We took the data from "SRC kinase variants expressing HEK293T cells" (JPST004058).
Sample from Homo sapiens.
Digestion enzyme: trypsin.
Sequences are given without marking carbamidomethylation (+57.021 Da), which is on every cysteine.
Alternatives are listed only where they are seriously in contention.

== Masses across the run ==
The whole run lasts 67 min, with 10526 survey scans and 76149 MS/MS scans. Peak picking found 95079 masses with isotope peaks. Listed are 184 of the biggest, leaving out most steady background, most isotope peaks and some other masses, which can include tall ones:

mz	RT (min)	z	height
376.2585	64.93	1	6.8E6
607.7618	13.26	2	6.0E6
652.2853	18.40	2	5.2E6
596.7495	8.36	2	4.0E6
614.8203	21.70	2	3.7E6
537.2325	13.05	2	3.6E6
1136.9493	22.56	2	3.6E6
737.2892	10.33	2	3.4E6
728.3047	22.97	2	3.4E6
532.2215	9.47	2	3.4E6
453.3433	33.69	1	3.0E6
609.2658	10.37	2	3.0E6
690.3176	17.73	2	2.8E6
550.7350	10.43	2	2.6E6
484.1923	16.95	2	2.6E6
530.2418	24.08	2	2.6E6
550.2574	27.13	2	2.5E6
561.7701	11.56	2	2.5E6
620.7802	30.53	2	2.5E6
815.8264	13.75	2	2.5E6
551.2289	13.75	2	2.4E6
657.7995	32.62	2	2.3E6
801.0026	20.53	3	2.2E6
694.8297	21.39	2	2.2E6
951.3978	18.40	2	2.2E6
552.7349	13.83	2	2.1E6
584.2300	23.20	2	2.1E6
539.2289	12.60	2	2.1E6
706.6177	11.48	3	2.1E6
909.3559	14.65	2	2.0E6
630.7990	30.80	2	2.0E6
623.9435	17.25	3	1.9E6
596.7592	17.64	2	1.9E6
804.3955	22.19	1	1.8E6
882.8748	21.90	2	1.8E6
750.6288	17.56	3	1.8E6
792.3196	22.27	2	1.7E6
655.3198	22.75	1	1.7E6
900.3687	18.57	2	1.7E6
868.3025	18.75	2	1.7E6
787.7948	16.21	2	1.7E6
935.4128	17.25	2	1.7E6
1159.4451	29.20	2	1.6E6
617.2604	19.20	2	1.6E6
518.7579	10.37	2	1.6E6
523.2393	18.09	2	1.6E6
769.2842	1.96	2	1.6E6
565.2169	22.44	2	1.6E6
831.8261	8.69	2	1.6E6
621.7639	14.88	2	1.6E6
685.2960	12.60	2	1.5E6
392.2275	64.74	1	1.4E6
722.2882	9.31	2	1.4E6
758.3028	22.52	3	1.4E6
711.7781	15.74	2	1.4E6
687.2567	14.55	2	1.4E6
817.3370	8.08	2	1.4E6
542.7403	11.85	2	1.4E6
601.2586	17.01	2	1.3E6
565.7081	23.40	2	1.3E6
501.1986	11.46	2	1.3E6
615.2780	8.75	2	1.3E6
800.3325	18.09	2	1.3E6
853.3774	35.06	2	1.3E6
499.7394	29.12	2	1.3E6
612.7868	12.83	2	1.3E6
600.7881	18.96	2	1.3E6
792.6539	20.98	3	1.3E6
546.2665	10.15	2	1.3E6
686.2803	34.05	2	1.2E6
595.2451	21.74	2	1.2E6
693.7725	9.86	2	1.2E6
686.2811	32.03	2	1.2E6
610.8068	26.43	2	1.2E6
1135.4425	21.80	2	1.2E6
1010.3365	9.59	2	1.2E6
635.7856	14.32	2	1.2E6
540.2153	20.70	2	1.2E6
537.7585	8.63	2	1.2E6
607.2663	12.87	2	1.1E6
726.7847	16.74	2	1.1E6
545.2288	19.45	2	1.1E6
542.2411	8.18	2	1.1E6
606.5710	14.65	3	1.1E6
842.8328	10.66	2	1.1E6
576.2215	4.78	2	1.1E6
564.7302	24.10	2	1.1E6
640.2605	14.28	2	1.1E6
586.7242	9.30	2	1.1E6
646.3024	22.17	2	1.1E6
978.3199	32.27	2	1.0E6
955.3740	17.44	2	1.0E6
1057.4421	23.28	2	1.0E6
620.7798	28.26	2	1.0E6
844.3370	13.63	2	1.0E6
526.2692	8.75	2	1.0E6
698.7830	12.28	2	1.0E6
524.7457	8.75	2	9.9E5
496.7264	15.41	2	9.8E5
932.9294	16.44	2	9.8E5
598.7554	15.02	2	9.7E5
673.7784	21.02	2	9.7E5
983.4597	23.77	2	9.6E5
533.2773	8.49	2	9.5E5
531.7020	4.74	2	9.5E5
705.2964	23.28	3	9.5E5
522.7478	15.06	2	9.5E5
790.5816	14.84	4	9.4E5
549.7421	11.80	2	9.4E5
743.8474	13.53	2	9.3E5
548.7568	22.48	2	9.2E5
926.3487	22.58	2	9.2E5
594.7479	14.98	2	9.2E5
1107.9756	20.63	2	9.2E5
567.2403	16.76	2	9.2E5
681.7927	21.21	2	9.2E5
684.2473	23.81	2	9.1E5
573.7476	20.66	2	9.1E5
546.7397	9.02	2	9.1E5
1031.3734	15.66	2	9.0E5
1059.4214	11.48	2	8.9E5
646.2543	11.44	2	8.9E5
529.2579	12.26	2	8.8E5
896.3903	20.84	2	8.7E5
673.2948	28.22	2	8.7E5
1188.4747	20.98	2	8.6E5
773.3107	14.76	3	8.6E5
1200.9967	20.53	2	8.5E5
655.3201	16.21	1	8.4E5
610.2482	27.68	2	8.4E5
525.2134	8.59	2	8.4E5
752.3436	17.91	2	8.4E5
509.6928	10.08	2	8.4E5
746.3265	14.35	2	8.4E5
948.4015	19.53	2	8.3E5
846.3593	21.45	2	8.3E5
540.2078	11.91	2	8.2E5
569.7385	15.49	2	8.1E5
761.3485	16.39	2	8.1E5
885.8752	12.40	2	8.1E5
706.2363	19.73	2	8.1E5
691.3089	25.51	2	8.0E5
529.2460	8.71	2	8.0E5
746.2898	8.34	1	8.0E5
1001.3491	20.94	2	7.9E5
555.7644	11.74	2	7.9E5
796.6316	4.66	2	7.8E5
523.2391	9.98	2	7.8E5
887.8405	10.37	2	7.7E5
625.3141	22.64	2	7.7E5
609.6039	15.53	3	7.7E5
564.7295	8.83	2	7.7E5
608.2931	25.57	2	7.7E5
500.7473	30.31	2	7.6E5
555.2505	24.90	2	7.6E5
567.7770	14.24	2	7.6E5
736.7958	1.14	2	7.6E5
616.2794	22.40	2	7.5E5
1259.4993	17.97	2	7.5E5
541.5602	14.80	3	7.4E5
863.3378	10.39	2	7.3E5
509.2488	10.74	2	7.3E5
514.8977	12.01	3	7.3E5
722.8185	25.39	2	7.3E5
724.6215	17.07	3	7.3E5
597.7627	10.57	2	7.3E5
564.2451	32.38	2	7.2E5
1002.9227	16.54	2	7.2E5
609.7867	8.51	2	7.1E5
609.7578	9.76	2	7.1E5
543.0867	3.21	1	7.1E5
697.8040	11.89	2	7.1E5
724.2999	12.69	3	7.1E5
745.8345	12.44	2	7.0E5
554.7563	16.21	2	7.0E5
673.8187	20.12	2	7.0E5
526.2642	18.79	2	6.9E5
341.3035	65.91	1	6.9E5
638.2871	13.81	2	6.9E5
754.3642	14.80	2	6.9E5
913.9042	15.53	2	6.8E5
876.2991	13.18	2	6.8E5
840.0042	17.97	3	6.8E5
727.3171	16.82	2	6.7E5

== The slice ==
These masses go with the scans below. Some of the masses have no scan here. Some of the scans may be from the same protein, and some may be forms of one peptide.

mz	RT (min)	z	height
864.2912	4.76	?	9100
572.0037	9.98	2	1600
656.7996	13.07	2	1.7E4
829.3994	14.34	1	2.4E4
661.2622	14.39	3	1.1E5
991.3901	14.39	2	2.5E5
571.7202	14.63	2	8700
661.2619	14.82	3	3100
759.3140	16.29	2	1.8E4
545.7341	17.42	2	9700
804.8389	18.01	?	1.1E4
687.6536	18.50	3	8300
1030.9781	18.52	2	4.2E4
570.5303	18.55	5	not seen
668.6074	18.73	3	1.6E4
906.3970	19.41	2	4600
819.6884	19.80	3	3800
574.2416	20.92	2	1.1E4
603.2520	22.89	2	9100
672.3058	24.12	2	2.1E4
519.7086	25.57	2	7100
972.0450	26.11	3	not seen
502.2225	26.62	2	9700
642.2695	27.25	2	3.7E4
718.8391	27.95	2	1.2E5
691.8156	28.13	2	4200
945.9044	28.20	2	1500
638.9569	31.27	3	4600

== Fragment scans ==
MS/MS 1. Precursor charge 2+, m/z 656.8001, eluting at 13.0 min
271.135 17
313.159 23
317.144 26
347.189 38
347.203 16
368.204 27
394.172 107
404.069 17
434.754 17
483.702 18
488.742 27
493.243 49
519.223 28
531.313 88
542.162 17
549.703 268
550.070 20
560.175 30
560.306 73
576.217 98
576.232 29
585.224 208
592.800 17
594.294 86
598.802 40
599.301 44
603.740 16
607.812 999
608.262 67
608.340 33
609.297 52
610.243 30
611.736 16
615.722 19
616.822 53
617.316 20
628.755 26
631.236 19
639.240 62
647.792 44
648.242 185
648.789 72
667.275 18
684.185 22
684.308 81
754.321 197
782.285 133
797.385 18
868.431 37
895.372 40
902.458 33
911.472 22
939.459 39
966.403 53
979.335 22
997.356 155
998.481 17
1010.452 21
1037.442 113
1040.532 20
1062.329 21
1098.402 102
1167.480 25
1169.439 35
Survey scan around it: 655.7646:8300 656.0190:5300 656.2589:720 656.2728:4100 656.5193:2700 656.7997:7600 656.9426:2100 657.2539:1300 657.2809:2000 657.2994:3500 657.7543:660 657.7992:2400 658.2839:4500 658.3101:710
Putative IDs:
- RSS[+79.9663]QAGDIAAEK (tentative)
- RS[+79.9663]SQAGDIAAEK (speculative)
The doubt is over which residue is modified.
Fragment matches for the first candidate: 347.189 [y3] | 531.313 [y5] | 902.458 [y9] | 610.243 [b5] | 782.285 [b7] | 895.372 [b8] | 966.403 [b9] | 483.702 [b9(2+)] | 1037.442 [b10] | 519.223 [b10(2+)] | 313.159 [b3-H3PO4] | 684.308 [b7-H3PO4] | 797.385 [b8-H3PO4] | 868.431 [b9-H3PO4] | 939.459 [b10-H3PO4] | 607.812 [precursor-H3PO4(2+)] | 647.792 [precursor-H2O(2+)]

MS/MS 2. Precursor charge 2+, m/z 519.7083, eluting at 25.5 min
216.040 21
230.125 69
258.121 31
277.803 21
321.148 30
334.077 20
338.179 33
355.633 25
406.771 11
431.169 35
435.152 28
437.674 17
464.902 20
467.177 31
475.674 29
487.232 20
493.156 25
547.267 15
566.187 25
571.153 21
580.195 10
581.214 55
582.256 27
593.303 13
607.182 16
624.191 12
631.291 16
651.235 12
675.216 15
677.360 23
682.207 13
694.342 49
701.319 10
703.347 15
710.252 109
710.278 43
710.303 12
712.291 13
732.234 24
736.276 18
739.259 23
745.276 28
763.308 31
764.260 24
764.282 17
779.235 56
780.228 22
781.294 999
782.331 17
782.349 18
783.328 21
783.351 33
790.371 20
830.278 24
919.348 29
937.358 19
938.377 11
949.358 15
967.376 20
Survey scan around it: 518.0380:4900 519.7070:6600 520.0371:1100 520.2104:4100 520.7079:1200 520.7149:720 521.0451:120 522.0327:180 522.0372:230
Putative IDs:
- AWAEY[+79.9663]YR (good)
- AWAEYY[+79.9663]R (speculative)
The doubt is over which residue is modified.
Fragment matches for the first candidate: 338.179 [y2] | 581.214 [y3] | 710.252 [y4] | 355.633 [y4(2+)] | 781.294 [y5] | 967.376 [y6] | 258.121 [b2] | 764.260 [y5-NH3] | 949.358 [y6-H2O] | 475.674 [y6-NH3(2+)] | 230.125 [a2] | 607.182 [internal AEY[+79.9663]Y]

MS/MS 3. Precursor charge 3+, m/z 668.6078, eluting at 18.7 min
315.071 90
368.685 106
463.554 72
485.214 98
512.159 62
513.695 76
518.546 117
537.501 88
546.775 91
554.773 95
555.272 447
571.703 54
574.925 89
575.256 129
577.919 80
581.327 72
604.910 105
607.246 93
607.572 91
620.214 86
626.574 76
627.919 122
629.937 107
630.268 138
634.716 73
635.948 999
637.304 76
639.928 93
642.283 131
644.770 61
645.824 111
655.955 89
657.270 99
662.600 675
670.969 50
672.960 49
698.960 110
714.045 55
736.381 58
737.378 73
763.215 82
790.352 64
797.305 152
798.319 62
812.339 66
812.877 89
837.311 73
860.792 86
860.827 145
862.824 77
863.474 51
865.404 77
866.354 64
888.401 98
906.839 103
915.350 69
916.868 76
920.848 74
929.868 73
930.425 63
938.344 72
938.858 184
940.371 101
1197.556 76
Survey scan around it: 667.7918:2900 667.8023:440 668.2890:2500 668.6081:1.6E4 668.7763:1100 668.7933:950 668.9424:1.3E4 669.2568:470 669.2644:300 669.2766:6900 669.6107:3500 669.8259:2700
Putative IDs:
- S[+79.9663]PYGSRS[+79.9663]PFEHSVEHK (tentative)
- S[+79.9663]PY[+79.9663]GSRSPFEHSVEHK (speculative)
- S[+79.9663]PYGS[+79.9663]RSPFEHSVEHK (speculative)
- SPY[+79.9663]GSRS[+79.9663]PFEHSVEHK (speculative)
The doubt is over which residue is modified.
Fragment matches for the first candidate: 736.381 [y6] | 368.685 [y6(2+)] | 865.404 [y7] | 555.272 [y9(2+)] | 634.716 [b10(2+)] | 860.827 [b14(2+)] | 630.268 [y10-NH3(2+)] | 797.305 [b7-H3PO4] | 920.848 [b15-NH3(2+)] | 635.948 [precursor-H3PO4(3+)] | 662.600 [precursor-H2O(3+)]

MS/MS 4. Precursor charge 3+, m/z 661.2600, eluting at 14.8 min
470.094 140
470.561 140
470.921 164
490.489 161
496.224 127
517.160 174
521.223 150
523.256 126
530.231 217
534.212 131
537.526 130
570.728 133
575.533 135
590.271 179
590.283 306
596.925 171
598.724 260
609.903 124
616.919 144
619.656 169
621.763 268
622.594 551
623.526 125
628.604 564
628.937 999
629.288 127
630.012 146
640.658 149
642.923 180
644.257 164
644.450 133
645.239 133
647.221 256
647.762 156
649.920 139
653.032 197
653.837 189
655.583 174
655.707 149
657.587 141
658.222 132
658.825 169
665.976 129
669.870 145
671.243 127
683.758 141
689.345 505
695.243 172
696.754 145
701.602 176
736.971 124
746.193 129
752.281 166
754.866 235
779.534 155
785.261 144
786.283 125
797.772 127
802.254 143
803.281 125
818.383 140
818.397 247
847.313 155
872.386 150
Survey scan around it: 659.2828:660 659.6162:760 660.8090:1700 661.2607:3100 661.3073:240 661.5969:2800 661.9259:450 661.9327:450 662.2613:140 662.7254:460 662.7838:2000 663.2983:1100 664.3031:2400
Putative IDs:
- VQEHEDS[+79.9663]GDSEVENEAK (speculative)
- VQEHEDSGDS[+79.9663]EVENEAK (speculative)
The doubt is over which residue is modified.
Fragment matches for the first candidate: 590.283 [y5] | 689.345 [y6] | 818.383 [y7] | 647.221 [b11(2+)] | 696.754 [b12(2+)] | 530.231 [y10-H2O(2+)] | 671.243 [y12-H2O(2+)] | 647.762 [b12-H3PO4(2+)] | 752.281 [b13-H2O(2+)] | 628.604 [precursor-H3PO4(3+)] | 655.583 [precursor-NH3(3+)] | 628.937 [precursor-H3PO4(3+) M+1]

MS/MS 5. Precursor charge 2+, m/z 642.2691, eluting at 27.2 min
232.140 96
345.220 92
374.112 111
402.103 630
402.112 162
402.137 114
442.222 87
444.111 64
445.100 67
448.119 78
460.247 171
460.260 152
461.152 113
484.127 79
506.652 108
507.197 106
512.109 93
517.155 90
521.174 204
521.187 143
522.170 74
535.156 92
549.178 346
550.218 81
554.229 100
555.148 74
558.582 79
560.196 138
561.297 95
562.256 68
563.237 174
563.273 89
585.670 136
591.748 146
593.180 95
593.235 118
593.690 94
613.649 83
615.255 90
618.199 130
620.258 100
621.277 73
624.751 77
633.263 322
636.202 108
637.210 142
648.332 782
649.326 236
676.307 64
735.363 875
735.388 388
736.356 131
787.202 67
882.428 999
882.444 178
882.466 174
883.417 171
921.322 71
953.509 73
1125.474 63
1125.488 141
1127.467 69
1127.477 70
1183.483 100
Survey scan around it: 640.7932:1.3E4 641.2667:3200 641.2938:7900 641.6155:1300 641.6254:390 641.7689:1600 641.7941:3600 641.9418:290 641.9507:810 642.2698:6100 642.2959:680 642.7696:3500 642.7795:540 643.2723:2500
Putative IDs:
- TGY[+79.9663]FSSTDLGR (firm)
Fragment matches: 232.140 [y2] | 345.220 [y3] | 460.247 [y4] | 561.297 [y5] | 648.332 [y6] | 735.363 [y7] | 882.428 [y8] | 1125.474 [y9] | 563.237 [y9(2+)] | 591.748 [y10(2+)] | 402.103 [b3] | 549.178 [b4] | 636.202 [b5] | 554.229 [y9-H2O(2+)] | 618.199 [b5-H2O] | 374.112 [a3] | 521.174 [a4] | 633.263 [precursor-H2O(2+)] | 535.156 [internal GY[+79.9663]FS]

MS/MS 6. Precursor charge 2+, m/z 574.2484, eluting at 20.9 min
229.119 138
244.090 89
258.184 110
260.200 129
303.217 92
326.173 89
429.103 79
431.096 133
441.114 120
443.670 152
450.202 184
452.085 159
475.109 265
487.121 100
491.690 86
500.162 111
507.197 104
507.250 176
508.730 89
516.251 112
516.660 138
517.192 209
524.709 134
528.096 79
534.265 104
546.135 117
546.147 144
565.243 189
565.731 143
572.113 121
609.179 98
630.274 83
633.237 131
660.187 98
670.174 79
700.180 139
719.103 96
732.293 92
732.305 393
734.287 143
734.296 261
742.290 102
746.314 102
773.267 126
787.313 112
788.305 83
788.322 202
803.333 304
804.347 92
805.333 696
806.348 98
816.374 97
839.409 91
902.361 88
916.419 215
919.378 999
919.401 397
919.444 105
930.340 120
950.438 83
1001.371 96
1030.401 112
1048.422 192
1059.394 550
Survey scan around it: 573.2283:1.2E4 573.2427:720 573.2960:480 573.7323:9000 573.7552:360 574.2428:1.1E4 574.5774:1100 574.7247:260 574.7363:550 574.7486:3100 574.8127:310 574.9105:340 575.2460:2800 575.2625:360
Putative IDs:
- VENACY[+79.9663]ALK (firm)
Fragment matches: 260.200 [y2] | 734.296 [y5] | 805.333 [y6] | 919.378 [y7] | 1048.422 [y8] | 524.709 [y8(2+)] | 229.119 [b2] | 1001.371 [b8] | 788.305 [y6-NH3] | 902.361 [y7-NH3] | 1030.401 [y8-H2O] | 565.243 [precursor-H2O(2+)] | 565.731 [precursor-NH3(2+)] | 475.109 [internal ACY[+79.9663]] | 546.147 [internal ACY[+79.9663]A]

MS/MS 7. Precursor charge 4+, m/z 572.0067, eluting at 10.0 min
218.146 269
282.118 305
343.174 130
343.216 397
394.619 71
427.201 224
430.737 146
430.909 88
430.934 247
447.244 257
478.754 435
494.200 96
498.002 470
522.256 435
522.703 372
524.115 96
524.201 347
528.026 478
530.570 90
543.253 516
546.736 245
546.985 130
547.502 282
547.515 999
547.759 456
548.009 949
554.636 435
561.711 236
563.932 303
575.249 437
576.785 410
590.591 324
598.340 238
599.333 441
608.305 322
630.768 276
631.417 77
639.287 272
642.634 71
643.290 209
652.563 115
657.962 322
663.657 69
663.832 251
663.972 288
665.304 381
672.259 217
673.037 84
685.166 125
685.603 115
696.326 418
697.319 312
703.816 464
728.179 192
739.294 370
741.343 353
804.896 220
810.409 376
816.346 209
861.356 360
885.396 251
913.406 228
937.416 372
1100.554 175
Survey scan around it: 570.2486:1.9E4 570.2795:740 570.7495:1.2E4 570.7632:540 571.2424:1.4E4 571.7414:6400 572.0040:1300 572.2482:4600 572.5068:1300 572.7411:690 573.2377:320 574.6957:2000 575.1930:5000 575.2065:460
Putative IDs:
- TPGRQS[+79.9663]PGPGHRS[+79.9663]PDSGHVAK (fair)
- T[+79.9663]PGRQSPGPGHRS[+79.9663]PDSGHVAK (speculative)
The doubt is over which residue is modified.
Fragment matches for the first candidate: 218.146 [y2] | 598.340 [y6] | 810.409 [y8] | 741.343 [y14(2+)] | 861.356 [b8] | 696.326 [y7-NH3] | 663.832 [y13-H3PO4(2+)] | 703.816 [y13-H2O(2+)] | 547.515 [precursor-H3PO4(4+)]

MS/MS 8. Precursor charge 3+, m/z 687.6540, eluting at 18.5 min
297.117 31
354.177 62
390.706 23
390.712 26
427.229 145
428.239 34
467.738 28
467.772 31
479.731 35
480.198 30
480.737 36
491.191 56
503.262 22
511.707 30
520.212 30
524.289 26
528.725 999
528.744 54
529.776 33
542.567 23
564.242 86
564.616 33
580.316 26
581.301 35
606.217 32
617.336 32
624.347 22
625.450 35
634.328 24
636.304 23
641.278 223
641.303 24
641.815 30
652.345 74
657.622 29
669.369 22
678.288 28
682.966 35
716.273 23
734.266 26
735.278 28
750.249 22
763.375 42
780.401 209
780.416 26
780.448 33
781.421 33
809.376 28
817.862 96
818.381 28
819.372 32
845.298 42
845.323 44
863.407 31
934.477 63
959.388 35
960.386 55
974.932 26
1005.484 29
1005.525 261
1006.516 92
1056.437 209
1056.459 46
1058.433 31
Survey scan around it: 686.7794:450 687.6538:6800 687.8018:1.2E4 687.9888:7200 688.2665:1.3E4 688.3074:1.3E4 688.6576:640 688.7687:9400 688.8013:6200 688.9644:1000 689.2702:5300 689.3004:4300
Putative IDs:
- IGQQPQQPGAPPQQDY[+79.9663]TK (good)
Fragment matches: 491.191 [y3] | 606.217 [y4] | 734.266 [y5] | 959.388 [y7] | 480.198 [y7(2+)] | 1056.437 [y8] | 528.725 [y8(2+)] | 564.242 [y9(2+)] | 641.278 [y11(2+)] | 817.862 [y14(2+)] | 427.229 [b4] | 524.289 [b5] | 652.345 [b6] | 780.401 [b7] | 934.477 [b9] | 1005.525 [b10] | 716.273 [y5-H2O] | 845.298 [y6-NH3] | 520.212 [y8-NH3(2+)] | 634.328 [b6-H2O] | 763.375 [b7-NH3] | 624.347 [a6] | 354.177 [internal QQP]

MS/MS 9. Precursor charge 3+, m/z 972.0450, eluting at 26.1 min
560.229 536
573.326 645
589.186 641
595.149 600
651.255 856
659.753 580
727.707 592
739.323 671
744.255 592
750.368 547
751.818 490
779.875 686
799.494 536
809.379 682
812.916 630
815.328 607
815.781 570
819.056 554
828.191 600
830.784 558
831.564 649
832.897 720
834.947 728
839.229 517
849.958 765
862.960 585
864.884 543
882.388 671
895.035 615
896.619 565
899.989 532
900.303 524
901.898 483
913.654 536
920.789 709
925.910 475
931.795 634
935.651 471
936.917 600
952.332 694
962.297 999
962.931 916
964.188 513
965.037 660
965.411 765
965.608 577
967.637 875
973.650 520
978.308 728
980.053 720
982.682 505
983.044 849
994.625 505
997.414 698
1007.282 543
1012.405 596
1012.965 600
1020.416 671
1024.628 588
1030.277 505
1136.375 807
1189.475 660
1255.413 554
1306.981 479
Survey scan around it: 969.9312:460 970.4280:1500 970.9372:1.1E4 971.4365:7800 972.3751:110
Putative IDs:
- ECPSDECGAGVFM[+15.9949]ASHFDRHY[+79.9663]CGK via the M+1 peak (speculative)
- ECPSDECGAGVFM[+15.9949]AS[+79.9663]HFDRHYCGK via the M+1 peak (speculative)
The doubt is over which residue is modified.
Fragment matches for the first candidate: 744.255 [y5] | 589.186 [b5]

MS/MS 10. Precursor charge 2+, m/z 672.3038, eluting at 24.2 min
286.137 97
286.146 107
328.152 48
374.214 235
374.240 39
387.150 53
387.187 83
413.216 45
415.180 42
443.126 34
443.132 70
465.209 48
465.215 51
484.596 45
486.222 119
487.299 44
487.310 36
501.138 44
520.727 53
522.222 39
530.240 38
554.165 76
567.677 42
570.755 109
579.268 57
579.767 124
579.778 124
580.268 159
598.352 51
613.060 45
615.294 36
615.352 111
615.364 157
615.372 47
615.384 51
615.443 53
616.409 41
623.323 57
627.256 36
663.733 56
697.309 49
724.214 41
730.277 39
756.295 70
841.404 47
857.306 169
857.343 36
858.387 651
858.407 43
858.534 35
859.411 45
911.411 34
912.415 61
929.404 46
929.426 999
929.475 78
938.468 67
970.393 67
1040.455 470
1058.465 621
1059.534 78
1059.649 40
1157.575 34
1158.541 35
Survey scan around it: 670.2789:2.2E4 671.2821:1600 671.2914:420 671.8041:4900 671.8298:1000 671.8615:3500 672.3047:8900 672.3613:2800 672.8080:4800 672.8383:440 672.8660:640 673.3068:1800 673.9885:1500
Putative IDs:
- DAVEAY[+79.9663]QLAQR (firm)
Fragment matches: 374.214 [y3] | 487.299 [y4] | 615.352 [y5] | 858.387 [y6] | 929.426 [y7] | 465.215 [y7(2+)] | 1058.465 [y8] | 579.268 [y9(2+)] | 286.137 [b3] | 415.180 [b4] | 486.222 [b5] | 857.306 [b7] | 970.393 [b8] | 286.146 [y2-NH3] | 1040.455 [y8-H2O] | 520.727 [y8-H2O(2+)] | 570.755 [y9-NH3(2+)] | 387.187 [a4] | 623.323 [precursor-H3PO4(2+)] | 443.132 [internal AY[+79.9663]Q]

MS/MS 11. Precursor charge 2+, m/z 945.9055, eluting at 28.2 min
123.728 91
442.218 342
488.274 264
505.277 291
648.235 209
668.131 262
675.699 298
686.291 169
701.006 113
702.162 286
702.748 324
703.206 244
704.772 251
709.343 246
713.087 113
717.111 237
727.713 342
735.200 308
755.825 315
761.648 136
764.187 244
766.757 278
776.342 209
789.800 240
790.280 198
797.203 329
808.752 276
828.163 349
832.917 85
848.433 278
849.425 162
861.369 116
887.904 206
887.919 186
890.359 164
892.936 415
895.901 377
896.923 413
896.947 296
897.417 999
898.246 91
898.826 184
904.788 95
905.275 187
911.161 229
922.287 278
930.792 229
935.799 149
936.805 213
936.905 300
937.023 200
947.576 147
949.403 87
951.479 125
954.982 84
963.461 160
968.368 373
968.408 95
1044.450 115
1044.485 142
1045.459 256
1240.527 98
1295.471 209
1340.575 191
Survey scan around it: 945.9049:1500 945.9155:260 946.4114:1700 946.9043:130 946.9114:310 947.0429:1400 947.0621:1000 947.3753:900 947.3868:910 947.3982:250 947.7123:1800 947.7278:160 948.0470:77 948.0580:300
Putative IDs:
- T[+79.9663]VLHTGSAPSSST[+79.9663]PFNK (speculative)
- TVLHT[+79.9663]GSAPSSST[+79.9663]PFNK (speculative)
- TVLHTGS[+79.9663]APSSST[+79.9663]PFNK (speculative)
- T[+79.9663]VLHTGSAPSSS[+79.9663]TPFNK (speculative)
The doubt is over which residue is modified.
Fragment matches for the first candidate: 505.277 [y4] | 686.291 [y5] | 1044.450 [y9] | 776.342 [b7] | 849.425 [y8-H3PO4] | 896.923 [precursor-H3PO4(2+)] | 936.905 [precursor-H2O(2+)]

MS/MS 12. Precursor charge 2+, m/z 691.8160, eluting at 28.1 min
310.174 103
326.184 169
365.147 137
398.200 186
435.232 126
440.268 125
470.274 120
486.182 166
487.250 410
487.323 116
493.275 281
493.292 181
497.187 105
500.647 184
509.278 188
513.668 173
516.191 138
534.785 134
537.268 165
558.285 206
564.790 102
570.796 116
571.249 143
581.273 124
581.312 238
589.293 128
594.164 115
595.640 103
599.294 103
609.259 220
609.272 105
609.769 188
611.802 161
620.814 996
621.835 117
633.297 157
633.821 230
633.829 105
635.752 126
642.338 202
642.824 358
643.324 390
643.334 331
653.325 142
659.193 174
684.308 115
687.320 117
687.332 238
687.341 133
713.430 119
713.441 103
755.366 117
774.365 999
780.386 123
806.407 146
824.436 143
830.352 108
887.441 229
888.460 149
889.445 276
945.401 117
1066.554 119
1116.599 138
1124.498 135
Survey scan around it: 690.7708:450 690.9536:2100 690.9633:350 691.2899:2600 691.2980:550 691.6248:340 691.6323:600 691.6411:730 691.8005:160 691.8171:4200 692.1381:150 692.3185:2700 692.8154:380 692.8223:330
Putative IDs:
- TS[+79.9663]GGLLSEAPNEK (tentative)
- T[+79.9663]SGGLLSEAPNEK (tentative)
The doubt is over which residue is modified.
Fragment matches for the first candidate: 487.250 [y4] | 558.285 [y5] | 687.332 [y6] | 774.365 [y7] | 887.441 [y8] | 609.259 [b6] | 398.200 [b5-H3PO4] | 642.824 [precursor-H3PO4(2+)] | 643.324 [precursor-H3PO4(2+) M+1]

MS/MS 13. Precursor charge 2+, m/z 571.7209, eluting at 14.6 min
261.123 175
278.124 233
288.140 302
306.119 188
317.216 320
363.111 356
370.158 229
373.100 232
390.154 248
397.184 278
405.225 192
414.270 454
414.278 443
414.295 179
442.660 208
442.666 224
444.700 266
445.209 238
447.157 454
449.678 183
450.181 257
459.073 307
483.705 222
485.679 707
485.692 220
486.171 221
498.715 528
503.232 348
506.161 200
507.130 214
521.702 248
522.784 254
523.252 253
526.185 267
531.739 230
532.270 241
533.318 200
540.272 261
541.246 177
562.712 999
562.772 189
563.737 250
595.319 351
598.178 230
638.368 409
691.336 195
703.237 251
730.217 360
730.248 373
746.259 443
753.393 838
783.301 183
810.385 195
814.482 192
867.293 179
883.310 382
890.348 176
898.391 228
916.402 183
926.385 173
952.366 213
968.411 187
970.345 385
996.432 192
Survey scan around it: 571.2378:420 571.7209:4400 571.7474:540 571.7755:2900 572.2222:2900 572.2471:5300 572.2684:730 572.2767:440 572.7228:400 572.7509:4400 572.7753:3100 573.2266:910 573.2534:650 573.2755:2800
Putative IDs:
- TASHY[+79.9663]Y[+79.9663]IK (firm)
Fragment matches: 503.232 [y3] | 746.259 [y4] | 883.310 [y5] | 970.345 [y6] | 485.679 [y6(2+)] | 397.184 [b4] | 562.712 [precursor-H2O(2+)]

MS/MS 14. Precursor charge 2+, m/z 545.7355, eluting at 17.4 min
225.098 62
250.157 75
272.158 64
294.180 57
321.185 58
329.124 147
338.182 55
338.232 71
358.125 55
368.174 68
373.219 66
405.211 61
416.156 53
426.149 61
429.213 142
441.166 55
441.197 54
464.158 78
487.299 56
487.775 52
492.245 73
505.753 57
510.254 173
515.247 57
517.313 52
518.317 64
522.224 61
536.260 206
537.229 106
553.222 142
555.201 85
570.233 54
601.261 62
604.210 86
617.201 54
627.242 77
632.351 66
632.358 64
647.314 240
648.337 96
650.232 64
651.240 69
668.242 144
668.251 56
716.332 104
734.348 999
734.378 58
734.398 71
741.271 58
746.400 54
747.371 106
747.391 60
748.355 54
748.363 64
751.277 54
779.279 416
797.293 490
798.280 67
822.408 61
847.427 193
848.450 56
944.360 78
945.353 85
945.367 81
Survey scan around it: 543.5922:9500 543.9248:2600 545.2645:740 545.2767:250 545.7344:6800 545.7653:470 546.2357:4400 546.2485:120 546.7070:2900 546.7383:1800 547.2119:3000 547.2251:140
Putative IDs:
- Y[+79.9663]LSHSEFK (firm)
Fragment matches: 294.180 [y2] | 510.254 [y4] | 647.314 [y5] | 734.348 [y6] | 847.427 [y7] | 668.242 [b5] | 797.293 [b6] | 944.360 [b7] | 405.211 [y3-H2O] | 492.245 [y4-H2O] | 716.332 [y6-H2O] | 426.149 [b3-H2O] | 650.232 [b5-H2O] | 779.279 [b6-H2O] | 329.124 [a2] | 416.156 [a3] | 537.229 [precursor-NH3(2+)] | 225.098 [internal SH] | 338.182 [internal LSH] | 945.367 [b7 M+1]

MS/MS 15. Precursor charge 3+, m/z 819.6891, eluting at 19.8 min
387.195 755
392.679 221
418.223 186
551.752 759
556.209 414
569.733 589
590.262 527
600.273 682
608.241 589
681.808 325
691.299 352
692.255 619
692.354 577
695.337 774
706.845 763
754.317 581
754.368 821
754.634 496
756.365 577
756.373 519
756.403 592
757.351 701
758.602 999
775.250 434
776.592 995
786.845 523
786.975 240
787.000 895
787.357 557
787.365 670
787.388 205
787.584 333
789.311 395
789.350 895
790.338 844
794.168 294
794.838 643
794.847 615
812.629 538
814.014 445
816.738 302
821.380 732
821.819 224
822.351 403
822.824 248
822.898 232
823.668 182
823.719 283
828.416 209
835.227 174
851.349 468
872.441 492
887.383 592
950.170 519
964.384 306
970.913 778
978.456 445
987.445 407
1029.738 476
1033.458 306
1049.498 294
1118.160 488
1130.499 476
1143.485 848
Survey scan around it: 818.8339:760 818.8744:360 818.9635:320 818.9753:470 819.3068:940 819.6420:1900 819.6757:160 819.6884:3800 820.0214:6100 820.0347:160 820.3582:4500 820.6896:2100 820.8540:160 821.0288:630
Putative IDs:
- VPAQCTVPSHPQST[+79.9663]PVHS[+79.9663]PDR (tentative)
- VPAQCTVPSHPQS[+79.9663]TPVHS[+79.9663]PDR (speculative)
- VPAQCTVPS[+79.9663]HPQSTPVHS[+79.9663]PDR (speculative)
The doubt is over which residue is modified.
Fragment matches for the first candidate: 790.338 [y6] | 887.383 [y7] | 851.349 [y14(2+)] | 754.317 [y19(3+)] | 756.373 [b7] | 695.337 [b13(2+)] | 692.354 [y6-H3PO4] | 1130.499 [y20-H3PO4(2+)] | 814.014 [precursor-NH3(3+)]

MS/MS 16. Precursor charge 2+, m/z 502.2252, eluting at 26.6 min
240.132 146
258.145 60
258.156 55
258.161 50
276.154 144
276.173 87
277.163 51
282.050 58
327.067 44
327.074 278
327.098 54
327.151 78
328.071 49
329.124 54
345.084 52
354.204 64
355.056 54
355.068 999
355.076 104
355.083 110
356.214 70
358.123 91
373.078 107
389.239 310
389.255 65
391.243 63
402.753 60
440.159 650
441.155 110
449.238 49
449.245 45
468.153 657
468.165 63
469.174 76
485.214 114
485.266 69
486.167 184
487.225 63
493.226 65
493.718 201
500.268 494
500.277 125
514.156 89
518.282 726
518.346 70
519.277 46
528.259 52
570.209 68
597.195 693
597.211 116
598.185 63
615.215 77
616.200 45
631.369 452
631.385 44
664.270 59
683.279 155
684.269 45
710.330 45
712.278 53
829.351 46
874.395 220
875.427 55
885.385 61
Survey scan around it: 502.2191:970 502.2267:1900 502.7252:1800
Putative IDs:
- EY[+79.9663]LELEK (firm)
Fragment matches: 276.154 [y2] | 389.239 [y3] | 518.282 [y4] | 631.369 [y5] | 874.395 [y6] | 373.078 [b2] | 486.167 [b3] | 615.215 [b4] | 258.145 [y2-H2O] | 500.268 [y4-H2O] | 355.068 [b2-H2O] | 468.153 [b3-H2O] | 597.195 [b4-H2O] | 345.084 [a2] | 493.226 [precursor-H2O(2+)] | 493.718 [precursor-NH3(2+)]

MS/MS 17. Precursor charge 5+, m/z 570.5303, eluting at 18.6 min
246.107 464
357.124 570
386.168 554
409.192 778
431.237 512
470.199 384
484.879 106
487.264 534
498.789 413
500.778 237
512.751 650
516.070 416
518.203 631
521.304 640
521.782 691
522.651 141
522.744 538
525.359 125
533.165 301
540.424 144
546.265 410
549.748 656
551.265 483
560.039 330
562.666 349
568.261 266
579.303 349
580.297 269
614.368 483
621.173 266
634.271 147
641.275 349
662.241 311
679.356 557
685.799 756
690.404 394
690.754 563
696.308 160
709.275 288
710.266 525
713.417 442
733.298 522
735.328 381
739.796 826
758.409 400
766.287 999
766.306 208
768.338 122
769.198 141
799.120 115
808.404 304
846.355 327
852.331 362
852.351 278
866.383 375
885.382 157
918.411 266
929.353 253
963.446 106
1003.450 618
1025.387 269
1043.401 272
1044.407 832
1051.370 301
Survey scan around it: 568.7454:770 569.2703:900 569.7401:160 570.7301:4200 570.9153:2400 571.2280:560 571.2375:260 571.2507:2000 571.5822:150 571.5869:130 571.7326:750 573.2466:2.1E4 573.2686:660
Putative IDs: no reliable match

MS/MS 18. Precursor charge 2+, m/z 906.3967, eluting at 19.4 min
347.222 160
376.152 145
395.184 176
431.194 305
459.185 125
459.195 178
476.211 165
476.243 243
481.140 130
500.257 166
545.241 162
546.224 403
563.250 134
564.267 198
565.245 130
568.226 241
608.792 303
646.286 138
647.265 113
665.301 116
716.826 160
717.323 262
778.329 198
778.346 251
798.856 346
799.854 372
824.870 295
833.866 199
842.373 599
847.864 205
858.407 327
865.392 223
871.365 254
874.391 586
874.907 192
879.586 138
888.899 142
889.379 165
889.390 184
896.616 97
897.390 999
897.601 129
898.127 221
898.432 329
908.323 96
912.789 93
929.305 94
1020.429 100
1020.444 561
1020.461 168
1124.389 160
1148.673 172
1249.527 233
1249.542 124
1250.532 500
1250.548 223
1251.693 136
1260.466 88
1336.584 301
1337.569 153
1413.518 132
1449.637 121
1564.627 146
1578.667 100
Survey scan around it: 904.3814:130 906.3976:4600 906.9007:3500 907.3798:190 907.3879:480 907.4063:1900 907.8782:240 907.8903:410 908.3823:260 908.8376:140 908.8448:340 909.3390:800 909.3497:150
Putative IDs:
- QSM[+15.9949]ISTQNQY[+79.9663]STLSK (firm)
Fragment matches: 347.222 [y3] | 778.346 [y6] | 1020.444 [y8] | 1249.542 [y10] | 1336.584 [y11] | 1449.637 [y12] | 798.856 [y13(2+)] | 842.373 [y14(2+)] | 476.211 [b4] | 563.250 [b5] | 1578.667 [b13] | 716.826 [y12-NH3(2+)] | 833.866 [y14-NH3(2+)] | 459.195 [b4-NH3] | 545.241 [b5-H2O] | 546.224 [b5-NH3] | 646.286 [b6-H2O] | 647.265 [b6-NH3] | 889.379 [b8-NH3] | 1260.466 [b10-NH3] | 897.390 [precursor-H2O(2+)] | 717.323 [y12-NH3(2+) M+1]

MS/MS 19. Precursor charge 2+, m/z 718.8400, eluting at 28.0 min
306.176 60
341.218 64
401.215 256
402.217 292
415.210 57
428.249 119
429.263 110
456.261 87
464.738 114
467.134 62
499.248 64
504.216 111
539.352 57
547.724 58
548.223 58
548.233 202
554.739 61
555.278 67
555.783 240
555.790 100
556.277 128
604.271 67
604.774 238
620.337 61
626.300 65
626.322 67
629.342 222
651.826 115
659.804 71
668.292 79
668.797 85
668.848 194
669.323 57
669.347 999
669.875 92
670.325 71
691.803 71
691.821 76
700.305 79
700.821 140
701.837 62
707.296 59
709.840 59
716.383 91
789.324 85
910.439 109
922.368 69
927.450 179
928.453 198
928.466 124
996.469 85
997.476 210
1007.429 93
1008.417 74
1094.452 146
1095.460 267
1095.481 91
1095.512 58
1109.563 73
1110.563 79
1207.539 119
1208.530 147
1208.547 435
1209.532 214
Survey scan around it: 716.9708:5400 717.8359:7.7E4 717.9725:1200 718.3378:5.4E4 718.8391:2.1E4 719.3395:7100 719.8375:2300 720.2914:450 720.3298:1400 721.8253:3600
Putative IDs:
- VQIS[+79.9663]PDSGGLPER via the M+2 peak (tentative)
- VQISPDS[+79.9663]GGLPER via the M+2 peak (speculative)
The doubt is over which residue is modified.
Fragment matches for the first candidate: 401.215 [y3] | 927.450 [y9] | 1094.452 [y10] | 547.724 [y10(2+)] | 1207.539 [y11] | 604.271 [y11(2+)] | 668.292 [y12(2+)] | 341.218 [b3] | 910.439 [y9-NH3] | 996.469 [y10-H3PO4] | 1109.563 [y11-H3PO4] | 555.278 [y11-H3PO4(2+)] | 789.324 [b7-H2O] | 668.848 [precursor-H3PO4(2+)] | 548.223 [y10(2+) M+1] | 555.783 [y11-H3PO4(2+) M+1] | 604.774 [y11(2+) M+1] | 668.797 [y12(2+) M+1] | 669.347 [precursor-H3PO4(2+) M+1] | 928.453 [y9 M+1] | 997.476 [y10-H3PO4 M+1] | 1095.460 [y10 M+1] | 1110.563 [y11-H3PO4 M+1] | 1208.547 [y11 M+1]

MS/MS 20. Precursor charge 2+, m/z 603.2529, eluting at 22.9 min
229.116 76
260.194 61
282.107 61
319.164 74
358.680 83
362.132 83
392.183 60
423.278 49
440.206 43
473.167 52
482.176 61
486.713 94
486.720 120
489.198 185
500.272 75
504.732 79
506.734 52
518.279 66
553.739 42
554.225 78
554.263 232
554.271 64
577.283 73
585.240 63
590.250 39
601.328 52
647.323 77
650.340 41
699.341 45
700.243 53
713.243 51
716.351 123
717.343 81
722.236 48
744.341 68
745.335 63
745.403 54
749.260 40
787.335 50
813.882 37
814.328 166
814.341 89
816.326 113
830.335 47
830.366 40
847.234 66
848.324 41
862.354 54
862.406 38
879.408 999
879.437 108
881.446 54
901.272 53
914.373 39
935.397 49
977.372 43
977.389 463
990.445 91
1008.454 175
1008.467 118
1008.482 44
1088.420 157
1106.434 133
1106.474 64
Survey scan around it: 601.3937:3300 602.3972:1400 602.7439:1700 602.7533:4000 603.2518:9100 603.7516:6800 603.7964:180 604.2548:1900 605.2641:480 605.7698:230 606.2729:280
Putative IDs:
- VEYS[+79.9663]EEELK (firm)
Fragment matches: 260.194 [y2] | 518.279 [y4] | 647.323 [y5] | 814.328 [y6] | 977.389 [y7] | 489.198 [y7(2+)] | 1106.434 [y8] | 229.116 [b2] | 392.183 [b3] | 500.272 [y4-H2O] | 716.351 [y6-H3PO4] | 358.680 [y6-H3PO4(2+)] | 879.408 [y7-H3PO4] | 440.206 [y7-H3PO4(2+)] | 1008.454 [y8-H3PO4] | 1088.420 [y8-H2O] | 504.732 [y8-H3PO4(2+)] | 590.250 [b5-H3PO4] | 848.324 [b7-H3PO4] | 554.263 [precursor-H3PO4(2+)]

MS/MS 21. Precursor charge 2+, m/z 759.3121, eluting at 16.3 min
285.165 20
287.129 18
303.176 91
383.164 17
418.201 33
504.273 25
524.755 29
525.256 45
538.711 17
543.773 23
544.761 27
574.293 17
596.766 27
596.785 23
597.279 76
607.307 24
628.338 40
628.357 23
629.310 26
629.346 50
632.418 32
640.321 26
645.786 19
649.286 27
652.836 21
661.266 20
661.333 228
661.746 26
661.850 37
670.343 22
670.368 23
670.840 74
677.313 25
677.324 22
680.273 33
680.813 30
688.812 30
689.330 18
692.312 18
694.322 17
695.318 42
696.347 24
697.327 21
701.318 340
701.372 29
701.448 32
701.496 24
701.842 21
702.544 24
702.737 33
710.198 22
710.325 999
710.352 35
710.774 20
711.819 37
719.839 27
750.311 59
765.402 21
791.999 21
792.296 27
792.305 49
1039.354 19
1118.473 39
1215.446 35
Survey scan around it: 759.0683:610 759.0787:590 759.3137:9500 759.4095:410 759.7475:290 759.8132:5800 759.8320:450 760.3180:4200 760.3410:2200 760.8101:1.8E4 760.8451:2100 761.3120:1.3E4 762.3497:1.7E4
Putative IDs:
- ASS[+79.9663]SGPRS[+79.9663]PLDQR (fair)
- ASSS[+79.9663]GPRS[+79.9663]PLDQR (speculative)
- AS[+79.9663]SSGPRS[+79.9663]PLDQR (speculative)
The doubt is over which residue is modified.
Fragment matches for the first candidate: 303.176 [y2] | 418.201 [y3] | 628.338 [y5] | 524.755 [y8(2+)] | 596.785 [y10(2+)] | 680.273 [y11(2+)] | 1215.446 [b11] | 285.165 [y2-H2O] | 504.273 [y9-H3PO4(2+)] | 792.305 [b8-H3PO4] | 710.325 [precursor-H3PO4(2+)] | 750.311 [precursor-H2O(2+)]

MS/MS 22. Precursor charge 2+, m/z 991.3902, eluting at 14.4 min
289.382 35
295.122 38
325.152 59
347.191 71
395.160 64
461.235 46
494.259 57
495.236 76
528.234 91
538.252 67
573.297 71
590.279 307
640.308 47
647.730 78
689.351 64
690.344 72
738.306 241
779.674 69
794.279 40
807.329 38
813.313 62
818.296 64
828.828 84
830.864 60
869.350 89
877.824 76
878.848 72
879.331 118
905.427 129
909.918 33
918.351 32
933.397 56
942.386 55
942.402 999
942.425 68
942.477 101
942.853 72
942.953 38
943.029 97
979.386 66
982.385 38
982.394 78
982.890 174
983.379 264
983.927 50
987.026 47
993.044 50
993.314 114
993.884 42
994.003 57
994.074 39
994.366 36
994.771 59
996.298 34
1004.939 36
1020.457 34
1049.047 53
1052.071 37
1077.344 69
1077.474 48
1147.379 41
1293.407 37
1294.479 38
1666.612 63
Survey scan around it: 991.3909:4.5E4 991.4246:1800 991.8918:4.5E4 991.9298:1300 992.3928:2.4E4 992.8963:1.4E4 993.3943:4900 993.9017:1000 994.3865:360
Putative IDs:
- VQEHEDS[+79.9663]GDSEVENEAK (firm)
Fragment matches: 347.191 [y3] | 461.235 [y4] | 590.279 [y5] | 689.351 [y6] | 905.427 [y8] | 1020.457 [y9] | 1077.474 [y10] | 813.313 [y14(2+)] | 877.824 [y15(2+)] | 738.306 [b6] | 1077.344 [b9] | 1293.407 [b11] | 818.296 [b14(2+)] | 918.351 [b16(2+)] | 828.828 [y15-H3PO4(2+)] | 807.329 [b7-H3PO4] | 979.386 [b9-H3PO4] | 1147.379 [b10-NH3] | 869.350 [b16-H3PO4(2+)] | 942.402 [precursor-H3PO4(2+)] | 982.385 [precursor-H2O(2+)] | 982.890 [precursor-NH3(2+)]

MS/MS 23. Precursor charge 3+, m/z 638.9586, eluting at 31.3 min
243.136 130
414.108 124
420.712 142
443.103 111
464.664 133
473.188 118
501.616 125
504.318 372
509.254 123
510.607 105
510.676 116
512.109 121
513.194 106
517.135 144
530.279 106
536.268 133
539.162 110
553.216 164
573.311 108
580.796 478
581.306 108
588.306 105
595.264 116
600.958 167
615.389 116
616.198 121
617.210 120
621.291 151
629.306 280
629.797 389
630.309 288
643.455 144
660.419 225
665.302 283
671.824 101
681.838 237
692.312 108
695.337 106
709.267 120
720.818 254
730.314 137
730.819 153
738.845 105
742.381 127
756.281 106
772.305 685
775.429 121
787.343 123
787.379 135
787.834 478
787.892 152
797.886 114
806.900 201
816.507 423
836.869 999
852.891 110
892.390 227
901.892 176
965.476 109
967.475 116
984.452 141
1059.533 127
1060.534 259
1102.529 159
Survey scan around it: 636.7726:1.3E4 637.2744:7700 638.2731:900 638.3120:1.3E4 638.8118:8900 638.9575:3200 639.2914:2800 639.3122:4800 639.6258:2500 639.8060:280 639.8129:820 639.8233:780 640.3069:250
Putative IDs:
- IEVDEGFCS[+79.9663]PKPSEIK (tentative)
- IEVDEGFCSPKPS[+79.9663]EIK (speculative)
The doubt is over which residue is modified.
Fragment matches for the first candidate: 965.476 [y8] | 665.302 [y11(2+)] | 787.343 [y13(2+)] | 836.869 [y14(2+)] | 243.136 [b2] | 720.818 [y12-H2O(2+)] | 787.892 [y14-H3PO4(2+)] | 892.390 [y15-H2O(2+)]

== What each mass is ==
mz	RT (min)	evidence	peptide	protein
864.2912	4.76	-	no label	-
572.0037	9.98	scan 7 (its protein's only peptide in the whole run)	TPGRQS[+79.9663]PGPGHRS[+79.9663]PDSGHVAK (site uncertain)	AXIN1 (rests on one peptide)
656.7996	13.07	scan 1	RSS[+79.9663]QAGDIAAEK (site uncertain)	SETD5
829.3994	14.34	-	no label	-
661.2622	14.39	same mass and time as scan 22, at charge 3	VQEHEDS[+79.9663]GDSEVENEAK	UTP18
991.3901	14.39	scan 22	VQEHEDS[+79.9663]GDSEVENEAK	UTP18
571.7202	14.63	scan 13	TASHY[+79.9663]Y[+79.9663]IK	ASCC3
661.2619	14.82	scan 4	VQEHEDS[+79.9663]GDSEVENEAK (only a guess)	UTP18, if the peptide is right
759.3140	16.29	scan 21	ASS[+79.9663]SGPRS[+79.9663]PLDQR (site uncertain)	CHD1
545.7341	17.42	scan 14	Y[+79.9663]LSHSEFK	GCN1
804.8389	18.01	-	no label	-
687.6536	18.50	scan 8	IGQQPQQPGAPPQQDY[+79.9663]TK	KHSRP
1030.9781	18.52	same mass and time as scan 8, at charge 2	IGQQPQQPGAPPQQDY[+79.9663]TK	KHSRP
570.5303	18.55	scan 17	no label	-
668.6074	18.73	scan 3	S[+79.9663]PYGSRS[+79.9663]PFEHSVEHK (site uncertain)	CHD1
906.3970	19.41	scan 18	QSM[+15.9949]ISTQNQY[+79.9663]STLSK	PKN2
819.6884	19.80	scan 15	VPAQCTVPSHPQST[+79.9663]PVHS[+79.9663]PDR (site uncertain)	MCM9
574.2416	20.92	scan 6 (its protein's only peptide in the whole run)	VENACY[+79.9663]ALK	TSNAX (rests on one peptide)
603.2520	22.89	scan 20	VEYS[+79.9663]EEELK	XRCC6
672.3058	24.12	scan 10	DAVEAY[+79.9663]QLAQR	MYSM1
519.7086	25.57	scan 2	AWAEY[+79.9663]YR (site uncertain)	KHSRP (or a close relative)
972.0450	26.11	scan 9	ECPSDECGAGVFM[+15.9949]ASHFDRHY[+79.9663]CGK via the M+1 peak (only a guess)	RPS27A, if the peptide is right
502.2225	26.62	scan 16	EY[+79.9663]LELEK	HEXIM1
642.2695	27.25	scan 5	TGY[+79.9663]FSSTDLGR	ASCC3
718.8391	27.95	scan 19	VQIS[+79.9663]PDSGGLPER via the M+2 peak (only a guess)	KHSRP, if the peptide is right
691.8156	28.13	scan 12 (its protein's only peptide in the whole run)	TS[+79.9663]GGLLSEAPNEK (site uncertain)	NOP53 (rests on one peptide)
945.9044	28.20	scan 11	T[+79.9663]VLHTGSAPSSST[+79.9663]PFNK (only a guess)	CHD1, if the peptide is right
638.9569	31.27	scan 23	IEVDEGFCS[+79.9663]PKPSEIK (site uncertain)	MED13

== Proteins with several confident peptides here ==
- Scans 2 and 8: 2 peptides of Far upstream element-binding protein 2 (KHSRP, Q92945). These scans cover residues 629-646 and 677-683 of its 711 residues. 1 of the peptides could also come from a close relative. Scan 19 may belong here too.
- Scans 3 and 21: 2 peptides of Chromodomain-helicase-DNA-binding protein 1 (CHD1, O14646). These scans cover residues 1670-1698 of its 1710 residues. Scan 11 may belong here too.
- Scans 5 and 13: 2 peptides of Activating signal cointegrator 1 complex subunit 3 (ASCC3, Q8N3C0). These scans cover residues 973-991 of its 2202 residues.